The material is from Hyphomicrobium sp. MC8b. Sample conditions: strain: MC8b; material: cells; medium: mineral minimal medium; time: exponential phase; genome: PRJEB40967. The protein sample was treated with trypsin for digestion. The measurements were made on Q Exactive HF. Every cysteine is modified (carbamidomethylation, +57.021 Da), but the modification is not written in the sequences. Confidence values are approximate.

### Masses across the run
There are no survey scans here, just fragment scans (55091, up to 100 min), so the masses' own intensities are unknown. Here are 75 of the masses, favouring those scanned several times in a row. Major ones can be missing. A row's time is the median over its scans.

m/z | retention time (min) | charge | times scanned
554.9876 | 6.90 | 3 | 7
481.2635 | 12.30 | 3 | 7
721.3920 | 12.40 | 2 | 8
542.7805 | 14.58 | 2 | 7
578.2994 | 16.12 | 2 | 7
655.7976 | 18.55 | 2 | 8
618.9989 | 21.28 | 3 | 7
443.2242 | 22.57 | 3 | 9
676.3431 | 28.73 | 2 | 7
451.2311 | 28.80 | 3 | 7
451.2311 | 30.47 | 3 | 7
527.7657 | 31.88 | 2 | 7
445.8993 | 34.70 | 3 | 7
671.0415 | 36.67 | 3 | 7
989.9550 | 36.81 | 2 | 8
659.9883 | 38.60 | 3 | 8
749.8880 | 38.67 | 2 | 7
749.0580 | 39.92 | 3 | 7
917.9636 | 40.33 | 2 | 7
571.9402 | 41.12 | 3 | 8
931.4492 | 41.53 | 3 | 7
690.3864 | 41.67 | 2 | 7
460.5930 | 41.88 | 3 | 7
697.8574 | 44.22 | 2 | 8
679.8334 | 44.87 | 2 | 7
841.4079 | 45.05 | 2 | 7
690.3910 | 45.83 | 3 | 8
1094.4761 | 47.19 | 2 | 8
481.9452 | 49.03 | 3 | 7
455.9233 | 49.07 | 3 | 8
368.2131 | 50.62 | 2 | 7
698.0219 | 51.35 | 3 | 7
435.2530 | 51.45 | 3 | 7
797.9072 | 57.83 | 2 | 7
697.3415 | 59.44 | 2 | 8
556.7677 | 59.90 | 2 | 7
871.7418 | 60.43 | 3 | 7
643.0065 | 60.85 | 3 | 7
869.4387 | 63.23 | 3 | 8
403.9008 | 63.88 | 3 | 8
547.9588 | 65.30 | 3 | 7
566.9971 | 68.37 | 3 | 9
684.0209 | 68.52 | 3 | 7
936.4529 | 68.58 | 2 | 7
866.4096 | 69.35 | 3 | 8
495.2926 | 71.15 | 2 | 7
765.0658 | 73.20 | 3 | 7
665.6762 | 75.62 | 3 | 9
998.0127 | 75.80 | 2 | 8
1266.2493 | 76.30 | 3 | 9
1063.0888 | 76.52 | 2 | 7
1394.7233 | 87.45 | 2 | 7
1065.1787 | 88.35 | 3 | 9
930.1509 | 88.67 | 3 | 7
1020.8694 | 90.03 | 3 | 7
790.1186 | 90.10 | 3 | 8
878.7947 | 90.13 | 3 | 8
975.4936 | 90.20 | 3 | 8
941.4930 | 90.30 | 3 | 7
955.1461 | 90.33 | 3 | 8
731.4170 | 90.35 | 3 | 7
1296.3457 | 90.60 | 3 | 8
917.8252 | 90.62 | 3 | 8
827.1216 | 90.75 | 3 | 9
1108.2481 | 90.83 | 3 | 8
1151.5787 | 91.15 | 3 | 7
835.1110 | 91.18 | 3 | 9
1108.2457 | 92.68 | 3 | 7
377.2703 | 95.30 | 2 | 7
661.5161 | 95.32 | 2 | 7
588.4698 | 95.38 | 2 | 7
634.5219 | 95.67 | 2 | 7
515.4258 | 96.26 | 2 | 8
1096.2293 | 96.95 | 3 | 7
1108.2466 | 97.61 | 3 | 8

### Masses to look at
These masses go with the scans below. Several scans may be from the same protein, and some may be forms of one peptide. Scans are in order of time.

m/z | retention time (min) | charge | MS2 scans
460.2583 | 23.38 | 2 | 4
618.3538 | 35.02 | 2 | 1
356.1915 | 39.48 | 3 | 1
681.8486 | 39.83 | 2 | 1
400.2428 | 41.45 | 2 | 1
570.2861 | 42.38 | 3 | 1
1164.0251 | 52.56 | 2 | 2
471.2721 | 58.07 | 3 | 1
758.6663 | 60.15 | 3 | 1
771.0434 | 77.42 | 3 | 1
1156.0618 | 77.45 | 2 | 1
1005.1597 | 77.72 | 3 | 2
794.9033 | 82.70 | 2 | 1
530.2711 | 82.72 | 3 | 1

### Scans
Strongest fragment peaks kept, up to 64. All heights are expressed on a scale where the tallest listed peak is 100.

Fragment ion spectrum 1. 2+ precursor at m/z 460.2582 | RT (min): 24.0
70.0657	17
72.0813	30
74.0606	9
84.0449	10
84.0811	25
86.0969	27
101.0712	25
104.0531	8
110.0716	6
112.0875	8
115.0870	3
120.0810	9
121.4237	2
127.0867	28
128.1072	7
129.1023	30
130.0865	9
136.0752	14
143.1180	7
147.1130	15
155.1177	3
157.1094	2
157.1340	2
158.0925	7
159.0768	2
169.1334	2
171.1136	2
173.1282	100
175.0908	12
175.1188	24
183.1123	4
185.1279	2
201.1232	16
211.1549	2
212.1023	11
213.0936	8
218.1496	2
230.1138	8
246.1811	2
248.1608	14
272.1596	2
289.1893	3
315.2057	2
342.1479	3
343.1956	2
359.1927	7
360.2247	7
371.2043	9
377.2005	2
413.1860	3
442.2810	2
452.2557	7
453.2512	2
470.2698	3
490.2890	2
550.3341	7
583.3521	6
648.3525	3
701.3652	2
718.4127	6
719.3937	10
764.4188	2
Peak identities: y1+ = 147.1130, y2+ = 248.1608, y3+ = 377.2005, y4+ = 490.2890, y6+ = 648.3525, y7+ = 719.3937, b2+ = 201.1232, b3+ = 272.1596, b4+ = 359.1927, y1-H2O+ = 129.1023, y1-NH3+ = 130.0865, b2-H2O+ = 183.1123, a1+ = 74.0606, a2+ = 173.1282, int. VA-CO = 143.1180, int. AL-CO = 157.1340, int. AS = 159.0768, int. VA = 171.1136, int. AL = 185.1279, int. ASA-H2O = 212.1023, int. ASA = 230.1138, int. ASAL = 343.1956, immonium V = 72.0813, immonium E-H2O = 84.0449, immonium K-NH3 = 84.0811, immonium L/I = 86.0969
Candidates:
1. TVASALETK, high
Source protein: Acetyltransferase (SAMN04488557_2249, A0A1I7NI23, Hyphomicrobium facile)

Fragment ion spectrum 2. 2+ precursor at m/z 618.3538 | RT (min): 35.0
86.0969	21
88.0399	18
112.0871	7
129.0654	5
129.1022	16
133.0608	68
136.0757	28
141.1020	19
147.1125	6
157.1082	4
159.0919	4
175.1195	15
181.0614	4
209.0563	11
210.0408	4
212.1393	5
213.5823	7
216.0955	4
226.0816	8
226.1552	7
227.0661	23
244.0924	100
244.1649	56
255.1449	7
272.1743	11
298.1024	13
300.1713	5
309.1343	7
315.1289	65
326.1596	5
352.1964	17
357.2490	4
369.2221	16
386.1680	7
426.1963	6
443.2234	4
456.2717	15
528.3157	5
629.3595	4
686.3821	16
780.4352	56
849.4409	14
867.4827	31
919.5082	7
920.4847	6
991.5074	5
Peak identities: y1+ = 175.1195, y2+ = 272.1743, y3+ = 369.2221, y7+ = 780.4352, b2+ = 300.1713, b3+ = 456.2717, b7+ = 867.4827, y1-H2O+ = 157.1082, y2-NH3+ = 255.1449, y3-NH3+ = 352.1964, y8-NH3+ = 919.5082, immonium L/I = 86.0969, immonium R-NH3 = 112.0871, immonium W = 159.0919
Candidates:
1. IWRPLSNPPR, high
Source protein: Glucans biosynthesis protein (SAMN04488557_0196, A0A1I7MTW9, Hyphomicrobium facile)
Apparently also in the isolation window: DQAAYGTGNLPK [z=2] - y1+ = 147.1125, b2+ = 244.0924, y2+ = 244.1649, b3+ = 315.1289, y3+ = 357.2490, b4+ = 386.1680, y5+ = 528.3157, y6+ = 629.3595, y7+ = 686.3821, y8+ = 849.4409, y9+ = 920.4847

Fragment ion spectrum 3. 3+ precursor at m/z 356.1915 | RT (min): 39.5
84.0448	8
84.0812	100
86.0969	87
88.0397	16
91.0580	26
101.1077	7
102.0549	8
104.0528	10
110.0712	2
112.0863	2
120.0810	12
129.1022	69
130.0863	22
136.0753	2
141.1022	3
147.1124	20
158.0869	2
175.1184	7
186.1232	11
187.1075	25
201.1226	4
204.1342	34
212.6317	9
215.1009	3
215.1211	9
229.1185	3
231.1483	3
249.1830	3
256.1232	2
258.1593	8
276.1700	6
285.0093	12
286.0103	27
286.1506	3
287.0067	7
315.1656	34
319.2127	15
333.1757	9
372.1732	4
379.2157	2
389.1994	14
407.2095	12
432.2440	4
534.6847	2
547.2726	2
Peak identities: y1+ = 147.1124, y2+ = 204.1342, y3+ = 333.1757, y4+ = 432.2440, y5+ = 547.2726, b2+ = 276.1700, b3+ = 407.2095, y1-H2O+ = 129.1022, y1-NH3+ = 130.0863, y2-H2O+ = 186.1232, y2-NH3+ = 187.1075, y3-H2O+ = 315.1656, y3-H2O++ = 158.0869, b2-H2O+ = 258.1593, b3-H2O+ = 389.1994, a1+ = 101.1077, a3+ = 379.2157, int. ID-CO = 201.1226, int. DV = 215.1009, int. ID = 229.1185, immonium E-H2O = 84.0448, immonium K-NH3 = 84.0812, immonium L/I = 86.0969, immonium D = 88.0397, immonium E = 102.0549, immonium M = 104.0528, immonium F = 120.0810
Candidates:
1. KFMIDVEGK, high
Source protein: Glucans biosynthesis protein (SAMN04488557_0196, A0A1I7MTW9, Hyphomicrobium facile)

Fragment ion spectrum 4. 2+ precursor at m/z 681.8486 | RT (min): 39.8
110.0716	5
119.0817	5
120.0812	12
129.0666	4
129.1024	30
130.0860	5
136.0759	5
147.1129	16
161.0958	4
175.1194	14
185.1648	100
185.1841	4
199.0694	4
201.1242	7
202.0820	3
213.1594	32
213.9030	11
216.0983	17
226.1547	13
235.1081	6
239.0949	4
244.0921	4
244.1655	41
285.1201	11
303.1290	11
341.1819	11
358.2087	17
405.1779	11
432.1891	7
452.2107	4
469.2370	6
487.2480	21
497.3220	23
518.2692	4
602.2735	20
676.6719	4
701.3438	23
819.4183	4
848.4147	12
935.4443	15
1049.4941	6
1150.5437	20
Peak identities: y1+ = 147.1129, y2+ = 244.1655, y3+ = 358.2087, y6+ = 701.3438, y7+ = 848.4147, y8+ = 935.4443, y9+ = 1049.4941, y10+ = 1150.5437, b2+ = 213.1594, y1-H2O+ = 129.1024, y1-NH3+ = 130.0860, y2-H2O+ = 226.1547, y3-NH3+ = 341.1819, a2+ = 185.1648, int. VT = 201.1242, int. NS = 202.0820, int. TN = 216.0983, int. SF = 235.1081, int. TNS-H2O = 285.1201, int. TNS = 303.1290, immonium F = 120.0812
Candidates:
1. IVTNSFLDDNPK, high
Source protein: Glucans biosynthesis protein (SAMN04488557_0196, A0A1I7MTW9, Hyphomicrobium facile)

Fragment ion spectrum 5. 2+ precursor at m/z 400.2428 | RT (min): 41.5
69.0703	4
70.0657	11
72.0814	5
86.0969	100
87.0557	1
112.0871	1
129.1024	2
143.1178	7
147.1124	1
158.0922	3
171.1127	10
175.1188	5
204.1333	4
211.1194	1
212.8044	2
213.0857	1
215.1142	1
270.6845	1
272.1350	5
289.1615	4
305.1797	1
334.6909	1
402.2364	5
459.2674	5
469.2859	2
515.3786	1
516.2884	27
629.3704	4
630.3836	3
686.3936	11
Peak identities: y1+ = 175.1188, y3+ = 289.1615, y5+ = 459.2674, y6+ = 516.2884, y7+ = 629.3704, y8+ = 686.3936, b2+ = 171.1127, y1-NH3+ = 158.0922, y2-NH3+ = 215.1142, y3-NH3+ = 272.1350, a2+ = 143.1178, immonium L/I = 86.0969, immonium R-NH3 = 112.0871
Candidates:
1. IGLGGLGGR, high
Source protein: a variant or close relative of Glucans biosynthesis protein (SAMN04488557_0196, A0A1I7MTW9, Hyphomicrobium facile)

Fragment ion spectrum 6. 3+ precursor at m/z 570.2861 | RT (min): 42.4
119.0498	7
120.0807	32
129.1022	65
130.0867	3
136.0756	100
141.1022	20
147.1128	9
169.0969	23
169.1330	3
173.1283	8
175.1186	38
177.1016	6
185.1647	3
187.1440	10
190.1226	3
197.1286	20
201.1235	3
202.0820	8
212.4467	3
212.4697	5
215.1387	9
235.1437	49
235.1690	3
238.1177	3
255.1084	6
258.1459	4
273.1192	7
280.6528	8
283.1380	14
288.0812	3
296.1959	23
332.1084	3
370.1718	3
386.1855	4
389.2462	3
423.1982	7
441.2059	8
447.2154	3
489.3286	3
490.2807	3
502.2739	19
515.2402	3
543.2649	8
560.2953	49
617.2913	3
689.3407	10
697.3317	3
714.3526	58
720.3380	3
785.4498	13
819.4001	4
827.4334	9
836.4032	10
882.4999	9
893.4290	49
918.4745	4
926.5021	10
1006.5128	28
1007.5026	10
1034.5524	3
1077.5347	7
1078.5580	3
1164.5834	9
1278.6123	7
Peak identities: y1+ = 175.1186, y4+ = 560.2953, y4++ = 280.6528, y5+ = 689.3407, y6+ = 836.4032, y7+ = 893.4290, y7++ = 447.2154, y8+ = 1006.5128, y9+ = 1077.5347, y10+ = 1164.5834, y11+ = 1278.6123, y4-NH3+ = 543.2649, a2+ = 235.1437, int. PA-CO = 141.1022, int. PA = 169.0969, int. VP-CO = 169.1330, int. VP = 197.1286, int. NS = 202.0820, int. ANS-H2O = 255.1084, int. ANS = 273.1192, int. PAN = 283.1380, int. PANS = 370.1718, int. PCK = 386.1855, int. PANSA = 441.2059, immonium F = 120.0807, immonium Y = 136.0756
Candidates:
1. YVPANSALGFEPCKR, high

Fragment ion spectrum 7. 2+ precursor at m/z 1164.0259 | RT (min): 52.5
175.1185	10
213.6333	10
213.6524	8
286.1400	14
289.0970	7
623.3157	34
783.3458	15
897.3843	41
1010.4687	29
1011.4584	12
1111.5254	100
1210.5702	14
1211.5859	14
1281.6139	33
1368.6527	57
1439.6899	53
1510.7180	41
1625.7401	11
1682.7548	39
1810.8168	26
Peak identities: y1+ = 175.1185, y5+ = 623.3157, y6+ = 783.3458, y7+ = 897.3843, y8+ = 1010.4687, y9+ = 1111.5254, y10+ = 1210.5702, y12+ = 1368.6527, y13+ = 1439.6899, y14+ = 1510.7180, y15+ = 1625.7401, y16+ = 1682.7548, y18+ = 1810.8168, b3+ = 286.1400, int. ACG = 289.0970
Candidates:
1. VADACGAGDAAASVTINCPTSYR, high

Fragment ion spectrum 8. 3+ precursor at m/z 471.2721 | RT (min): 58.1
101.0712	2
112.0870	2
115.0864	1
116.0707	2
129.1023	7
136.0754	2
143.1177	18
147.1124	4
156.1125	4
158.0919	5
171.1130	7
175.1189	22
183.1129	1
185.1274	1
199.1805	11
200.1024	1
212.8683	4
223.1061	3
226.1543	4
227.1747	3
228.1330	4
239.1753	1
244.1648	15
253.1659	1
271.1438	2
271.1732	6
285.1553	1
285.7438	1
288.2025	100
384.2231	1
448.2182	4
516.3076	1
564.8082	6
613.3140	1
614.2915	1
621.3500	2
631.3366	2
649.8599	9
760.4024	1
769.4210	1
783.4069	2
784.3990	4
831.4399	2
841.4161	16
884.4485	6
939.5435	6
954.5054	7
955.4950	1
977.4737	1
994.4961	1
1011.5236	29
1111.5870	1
Peak identities: y1+ = 175.1189, y2+ = 288.2025, y4+ = 516.3076, y5+ = 631.3366, y11++ = 564.8082, y12++ = 621.3500, y13++ = 649.8599, b2+ = 171.1130, y1-NH3+ = 158.0919, y2-NH3+ = 271.1732, y6-H2O+ = 769.4210, y8-NH3+ = 884.4485, y11-NH3+ = 1111.5870, a2+ = 143.1177, int. GLG = 228.1330, int. GLGG = 285.1553, immonium R-NH3 = 112.0870
Candidates:
1. IGLGGLGGRDLDLR, fairly high
Source protein: a variant or close relative of Glucans biosynthesis protein (SAMN04488557_0196, A0A1I7MTW9, Hyphomicrobium facile)

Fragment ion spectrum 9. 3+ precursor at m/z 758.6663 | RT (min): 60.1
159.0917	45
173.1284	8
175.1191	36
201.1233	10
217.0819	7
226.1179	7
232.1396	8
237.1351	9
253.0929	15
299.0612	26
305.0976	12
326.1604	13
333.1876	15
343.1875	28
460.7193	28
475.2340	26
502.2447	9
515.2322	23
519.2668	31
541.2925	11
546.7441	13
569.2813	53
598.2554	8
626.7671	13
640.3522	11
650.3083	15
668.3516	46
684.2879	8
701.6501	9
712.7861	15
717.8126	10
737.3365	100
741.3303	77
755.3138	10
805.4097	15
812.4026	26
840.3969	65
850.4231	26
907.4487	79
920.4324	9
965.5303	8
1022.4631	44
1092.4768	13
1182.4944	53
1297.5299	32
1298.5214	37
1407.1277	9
Peak identities: y1+ = 175.1191, y2+ = 232.1396, y3+ = 333.1876, y4+ = 519.2668, y5+ = 650.3083, y6+ = 737.3365, y7+ = 850.4231, y8+ = 907.4487, y9+ = 1022.4631, y10+ = 1182.4944, y11+ = 1297.5299, b4+ = 515.2322, b6+ = 741.3303, b7+ = 840.3969, b9+ = 1092.4768, b9++ = 546.7441, b10++ = 626.7671, b12++ = 712.7861, y4-NH3+ = 502.2447, a7+ = 812.4026, int. LS-CO = 173.1284, int. LS = 201.1233, int. VH = 237.1351, int. HD = 253.0929, int. WR = 343.1875, int. WRPE = 569.2813, immonium W = 159.0917
Candidates:
1. GDWRPEVHDCDGLSMWTGR, high
Source protein: Glucans biosynthesis protein (SAMN04488557_0196, A0A1I7MTW9, Hyphomicrobium facile)

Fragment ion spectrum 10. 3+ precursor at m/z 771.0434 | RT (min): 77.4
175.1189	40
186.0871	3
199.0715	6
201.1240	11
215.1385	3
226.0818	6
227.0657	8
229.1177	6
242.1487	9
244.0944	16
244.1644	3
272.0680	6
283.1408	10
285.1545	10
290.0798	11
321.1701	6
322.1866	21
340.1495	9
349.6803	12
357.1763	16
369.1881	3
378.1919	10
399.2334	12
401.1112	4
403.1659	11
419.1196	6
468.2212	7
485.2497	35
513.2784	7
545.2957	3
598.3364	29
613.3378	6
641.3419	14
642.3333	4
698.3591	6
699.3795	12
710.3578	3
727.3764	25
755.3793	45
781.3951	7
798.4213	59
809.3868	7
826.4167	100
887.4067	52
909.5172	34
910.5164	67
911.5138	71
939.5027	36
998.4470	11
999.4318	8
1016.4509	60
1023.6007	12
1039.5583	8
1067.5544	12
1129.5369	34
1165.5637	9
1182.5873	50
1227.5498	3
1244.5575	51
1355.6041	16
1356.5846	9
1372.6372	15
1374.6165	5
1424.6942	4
Peak identities: y1+ = 175.1189, y2+ = 322.1866, y3+ = 485.2497, y4+ = 598.3364, y5+ = 727.3764, y6+ = 887.4067, y7+ = 1016.4509, y8+ = 1129.5369, y9+ = 1244.5575, y10+ = 1372.6372, b3+ = 399.2334, b5+ = 513.2784, b6+ = 641.3419, b6++ = 321.1701, b7+ = 698.3591, b7++ = 349.6803, b8+ = 755.3793, b8++ = 378.1919, b9+ = 826.4167, b10+ = 939.5027, b11+ = 1067.5544, b12+ = 1182.5873, b14+ = 1424.6942, y3-NH3+ = 468.2212, y5-NH3+ = 710.3578, y7-H2O+ = 998.4470, y7-NH3+ = 999.4318, y9-NH3+ = 1227.5498, y10-NH3+ = 1355.6041, b8-H2O++ = 369.1881, b9-NH3+ = 809.3868, b12-NH3+ = 1165.5637, a6+ = 613.3378, a9+ = 798.4213, a11+ = 1039.5583, int. GQ = 186.0871, int. DI-CO = 201.1240, int. DI = 229.1177, int. IQ = 242.1487, int. QD = 244.0944, int. EC-H2O = 272.0680, int. EC = 290.0798, int. IQD = 357.1763, int. ECE-H2O = 401.1112, int. IEC = 403.1659, int. ECE = 419.1196
Candidates:
1. RIEGGQGGAIQDIECELYFR, high
Source protein: Glucans biosynthesis protein (SAMN04488557_0196, A0A1I7MTW9, Hyphomicrobium facile)

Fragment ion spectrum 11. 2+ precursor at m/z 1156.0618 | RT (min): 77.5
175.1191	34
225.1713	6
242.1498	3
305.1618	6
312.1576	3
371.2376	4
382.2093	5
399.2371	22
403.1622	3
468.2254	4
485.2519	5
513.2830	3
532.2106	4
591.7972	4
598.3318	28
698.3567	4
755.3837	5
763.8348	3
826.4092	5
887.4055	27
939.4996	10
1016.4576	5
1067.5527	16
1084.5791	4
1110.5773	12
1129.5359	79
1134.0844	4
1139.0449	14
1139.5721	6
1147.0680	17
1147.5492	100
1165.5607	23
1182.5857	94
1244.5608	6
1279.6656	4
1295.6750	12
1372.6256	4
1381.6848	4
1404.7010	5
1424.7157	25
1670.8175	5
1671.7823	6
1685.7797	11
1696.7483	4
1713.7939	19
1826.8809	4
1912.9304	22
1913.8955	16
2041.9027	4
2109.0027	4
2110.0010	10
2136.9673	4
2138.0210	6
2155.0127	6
The same neutral mass as scan 10, at another charge and at about the same time. The peaks in common include scan 10's y1+, y3+, y4+, y6+, y7+, y8+, y9+ and y10+.
Peak identities: y1+ = 175.1191, y3+ = 485.2519, y4+ = 598.3318, y6+ = 887.4055, y7+ = 1016.4576, y8+ = 1129.5359, y9+ = 1244.5608, y10+ = 1372.6256, y14+ = 1670.8175, y18+ = 2041.9027, y19+ = 2155.0127, b3+ = 399.2371, b5+ = 513.2830, b7+ = 698.3567, b8+ = 755.3837, b9+ = 826.4092, b10+ = 939.4996, b11+ = 1067.5527, b12+ = 1182.5857, b12++ = 591.7972, b13+ = 1295.6750, b14+ = 1424.7157, b16+ = 1713.7939, b17+ = 1826.8809, b19+ = 2136.9673, y2-NH3+ = 305.1618, y3-NH3+ = 468.2254, y19-NH3+ = 2138.0210, b3-NH3+ = 382.2093, b12-NH3+ = 1165.5607, b16-NH3+ = 1696.7483, a3+ = 371.2376, a19+ = 2109.0027, parent-H2O++ = 1147.0680, parent-NH3++ = 1147.5492, int. IQ = 242.1498, int. IEC = 403.1622, int. IECE = 532.2106, a19+ isotope = 2110.0010
Candidates:
1. RIEGGQGGAIQDIECELYFR, high
Source protein: Glucans biosynthesis protein (SAMN04488557_0196, A0A1I7MTW9, Hyphomicrobium facile)

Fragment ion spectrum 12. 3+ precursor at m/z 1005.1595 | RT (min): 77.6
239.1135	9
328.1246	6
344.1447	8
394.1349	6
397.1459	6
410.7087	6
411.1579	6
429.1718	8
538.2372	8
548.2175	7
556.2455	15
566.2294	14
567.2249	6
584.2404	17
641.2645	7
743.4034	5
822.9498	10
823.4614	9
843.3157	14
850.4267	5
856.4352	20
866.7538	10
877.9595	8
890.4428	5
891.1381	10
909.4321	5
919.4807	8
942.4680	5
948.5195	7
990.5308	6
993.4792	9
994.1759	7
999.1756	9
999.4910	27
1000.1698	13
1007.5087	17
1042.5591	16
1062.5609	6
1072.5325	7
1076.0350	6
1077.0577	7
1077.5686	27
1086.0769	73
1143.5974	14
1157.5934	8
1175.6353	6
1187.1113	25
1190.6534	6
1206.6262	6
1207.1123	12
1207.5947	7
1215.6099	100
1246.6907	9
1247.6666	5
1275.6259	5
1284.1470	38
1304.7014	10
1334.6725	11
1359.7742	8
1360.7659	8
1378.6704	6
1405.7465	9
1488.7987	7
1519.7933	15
Peak identities: none made
Candidates: unidentified

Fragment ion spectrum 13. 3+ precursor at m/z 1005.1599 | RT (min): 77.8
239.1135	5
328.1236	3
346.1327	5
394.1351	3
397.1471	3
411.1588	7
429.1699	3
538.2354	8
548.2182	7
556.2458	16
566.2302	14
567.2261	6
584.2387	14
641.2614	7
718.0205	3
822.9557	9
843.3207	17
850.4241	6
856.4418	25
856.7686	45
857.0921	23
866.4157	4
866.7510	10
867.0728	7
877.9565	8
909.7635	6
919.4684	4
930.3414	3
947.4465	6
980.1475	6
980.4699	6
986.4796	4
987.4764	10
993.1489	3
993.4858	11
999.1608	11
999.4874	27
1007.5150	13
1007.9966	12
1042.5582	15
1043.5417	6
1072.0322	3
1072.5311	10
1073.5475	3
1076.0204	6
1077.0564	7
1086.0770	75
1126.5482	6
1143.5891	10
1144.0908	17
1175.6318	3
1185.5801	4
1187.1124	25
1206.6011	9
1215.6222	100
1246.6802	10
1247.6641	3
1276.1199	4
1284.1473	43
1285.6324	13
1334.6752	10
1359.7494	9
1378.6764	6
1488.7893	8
Peak identities: none made
Candidates: no reliable match

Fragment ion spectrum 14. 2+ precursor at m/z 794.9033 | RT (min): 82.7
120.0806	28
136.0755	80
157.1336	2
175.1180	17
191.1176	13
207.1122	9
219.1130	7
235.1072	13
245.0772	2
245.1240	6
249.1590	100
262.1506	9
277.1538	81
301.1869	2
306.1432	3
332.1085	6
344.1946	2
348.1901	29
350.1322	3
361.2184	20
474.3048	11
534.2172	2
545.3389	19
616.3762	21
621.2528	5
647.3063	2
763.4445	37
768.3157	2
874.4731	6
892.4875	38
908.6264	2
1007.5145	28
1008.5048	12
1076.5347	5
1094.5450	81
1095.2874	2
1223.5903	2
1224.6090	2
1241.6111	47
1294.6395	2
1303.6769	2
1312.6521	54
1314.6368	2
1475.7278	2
Peak identities: y1+ = 175.1180, y2+ = 262.1506, y3+ = 361.2184, y4+ = 474.3048, y5+ = 545.3389, y6+ = 616.3762, y7+ = 763.4445, y8+ = 892.4875, y9+ = 1007.5145, y10+ = 1094.5450, y11+ = 1241.6111, y12+ = 1312.6521, b2+ = 277.1538, b3+ = 348.1901, y2-NH3+ = 245.1240, y3-NH3+ = 344.1946, y8-H2O+ = 874.4731, y10-H2O+ = 1076.5347, y12-H2O+ = 1294.6395, a2+ = 249.1590, int. AF-CO = 191.1176, int. YA-CO = 207.1122, int. AF = 219.1130, int. YA = 235.1072, int. DE = 245.0772, int. AFS = 306.1432, int. SDE = 332.1085, int. FSD = 350.1322, immonium F = 120.0806, immonium Y = 136.0755
Candidates:
1. LYAFSDEFAAIVSR, high
Source protein: Tol-Pal system protein TolQ (tolQ, A0A1I7MZQ1, Hyphomicrobium facile)

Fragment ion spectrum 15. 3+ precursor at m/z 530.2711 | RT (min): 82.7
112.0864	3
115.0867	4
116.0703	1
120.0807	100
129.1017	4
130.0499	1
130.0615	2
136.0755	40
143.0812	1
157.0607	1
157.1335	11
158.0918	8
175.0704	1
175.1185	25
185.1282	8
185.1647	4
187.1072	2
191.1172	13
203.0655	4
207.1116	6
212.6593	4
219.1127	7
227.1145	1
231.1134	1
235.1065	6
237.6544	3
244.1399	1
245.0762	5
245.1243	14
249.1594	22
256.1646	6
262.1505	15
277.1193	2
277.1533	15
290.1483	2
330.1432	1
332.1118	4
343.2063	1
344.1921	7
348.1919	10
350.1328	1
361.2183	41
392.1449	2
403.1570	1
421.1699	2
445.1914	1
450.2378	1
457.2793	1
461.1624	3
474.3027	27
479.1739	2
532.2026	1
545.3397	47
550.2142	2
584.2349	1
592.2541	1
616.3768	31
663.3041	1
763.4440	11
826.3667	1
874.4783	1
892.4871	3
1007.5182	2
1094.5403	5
Same neutral mass as scan 14, at another charge and at about the same time. Shared peaks include that scan's y3+, y4+, y5+, y6+, y7+, y8+, y9+ and y10+.
Peak identities: y1+ = 175.1185, y2+ = 262.1505, y3+ = 361.2183, y4+ = 474.3027, y4++ = 237.6544, y5+ = 545.3397, y6+ = 616.3768, y7+ = 763.4440, y8+ = 892.4871, y9+ = 1007.5182, y10+ = 1094.5403, b2+ = 277.1533, b3+ = 348.1919, b7+ = 826.3667, y1-NH3+ = 158.0918, y2-H2O+ = 244.1399, y2-NH3+ = 245.1243, y3-H2O+ = 343.2063, y3-NH3+ = 344.1921, y4-NH3+ = 457.2793, y8-H2O+ = 874.4783, a2+ = 249.1594, int. AA-CO = 115.0867, int. AA = 143.0812, int. AI-CO = 157.1335, int. SD-CO = 175.0704, int. AI = 185.1282, int. VS = 187.1072, int. AF-CO = 191.1172, int. SD = 203.0655, int. YA-CO = 207.1116, int. AF = 219.1127, int. YA = 235.1065, int. DE = 245.0762, int. AAI = 256.1646, int. EF = 277.1193, int. FAA = 290.1483, int. FSD = 350.1328, int. DEF = 392.1449, int. AFSD = 421.1699, int. FSDE = 479.1739, immonium R-NH3 = 112.0864, immonium F = 120.0807, immonium Y = 136.0755
Candidates:
1. LYAFSDEFAAIVSR, high
Source protein: Tol-Pal system protein TolQ (tolQ, A0A1I7MZQ1, Hyphomicrobium facile)

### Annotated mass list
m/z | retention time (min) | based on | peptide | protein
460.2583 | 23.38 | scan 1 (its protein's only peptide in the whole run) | TVASALETK | Acetyltransferase (A0A1I7NI23) (rests on one peptide)
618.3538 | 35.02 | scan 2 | IWRPLSNPPR | Glucans biosynthesis protein (A0A1I7MTW9)
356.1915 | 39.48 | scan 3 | KFMIDVEGK | Glucans biosynthesis protein (A0A1I7MTW9)
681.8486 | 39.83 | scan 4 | IVTNSFLDDNPK | Glucans biosynthesis protein (A0A1I7MTW9)
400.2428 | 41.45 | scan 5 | IGLGGLGGR | a variant or close relative of Glucans biosynthesis protein (A0A1I7MTW9)
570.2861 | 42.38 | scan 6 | YVPANSALGFEPCKR | -
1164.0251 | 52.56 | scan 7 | VADACGAGDAAASVTINCPTSYR | -
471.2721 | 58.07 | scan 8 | IGLGGLGGRDLDLR | a variant or close relative of Glucans biosynthesis protein (A0A1I7MTW9)
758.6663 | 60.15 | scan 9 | GDWRPEVHDCDGLSMWTGR | Glucans biosynthesis protein (A0A1I7MTW9)
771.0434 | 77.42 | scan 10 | RIEGGQGGAIQDIECELYFR | Glucans biosynthesis protein (A0A1I7MTW9)
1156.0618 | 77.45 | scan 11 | RIEGGQGGAIQDIECELYFR | Glucans biosynthesis protein (A0A1I7MTW9)
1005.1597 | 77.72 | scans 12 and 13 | unlabelled | -
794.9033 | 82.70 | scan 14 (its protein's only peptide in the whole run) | LYAFSDEFAAIVSR | tolQ (rests on one peptide)
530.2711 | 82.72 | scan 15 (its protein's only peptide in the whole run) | LYAFSDEFAAIVSR | tolQ (rests on one peptide)

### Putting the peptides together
- Scans 2, 3, 4, 5, 8, 9, 10 and 11: 7 peptides of Glucans biosynthesis protein (SAMN04488557_0196, A0A1I7MTW9, Hyphomicrobium facile) or of its close relatives.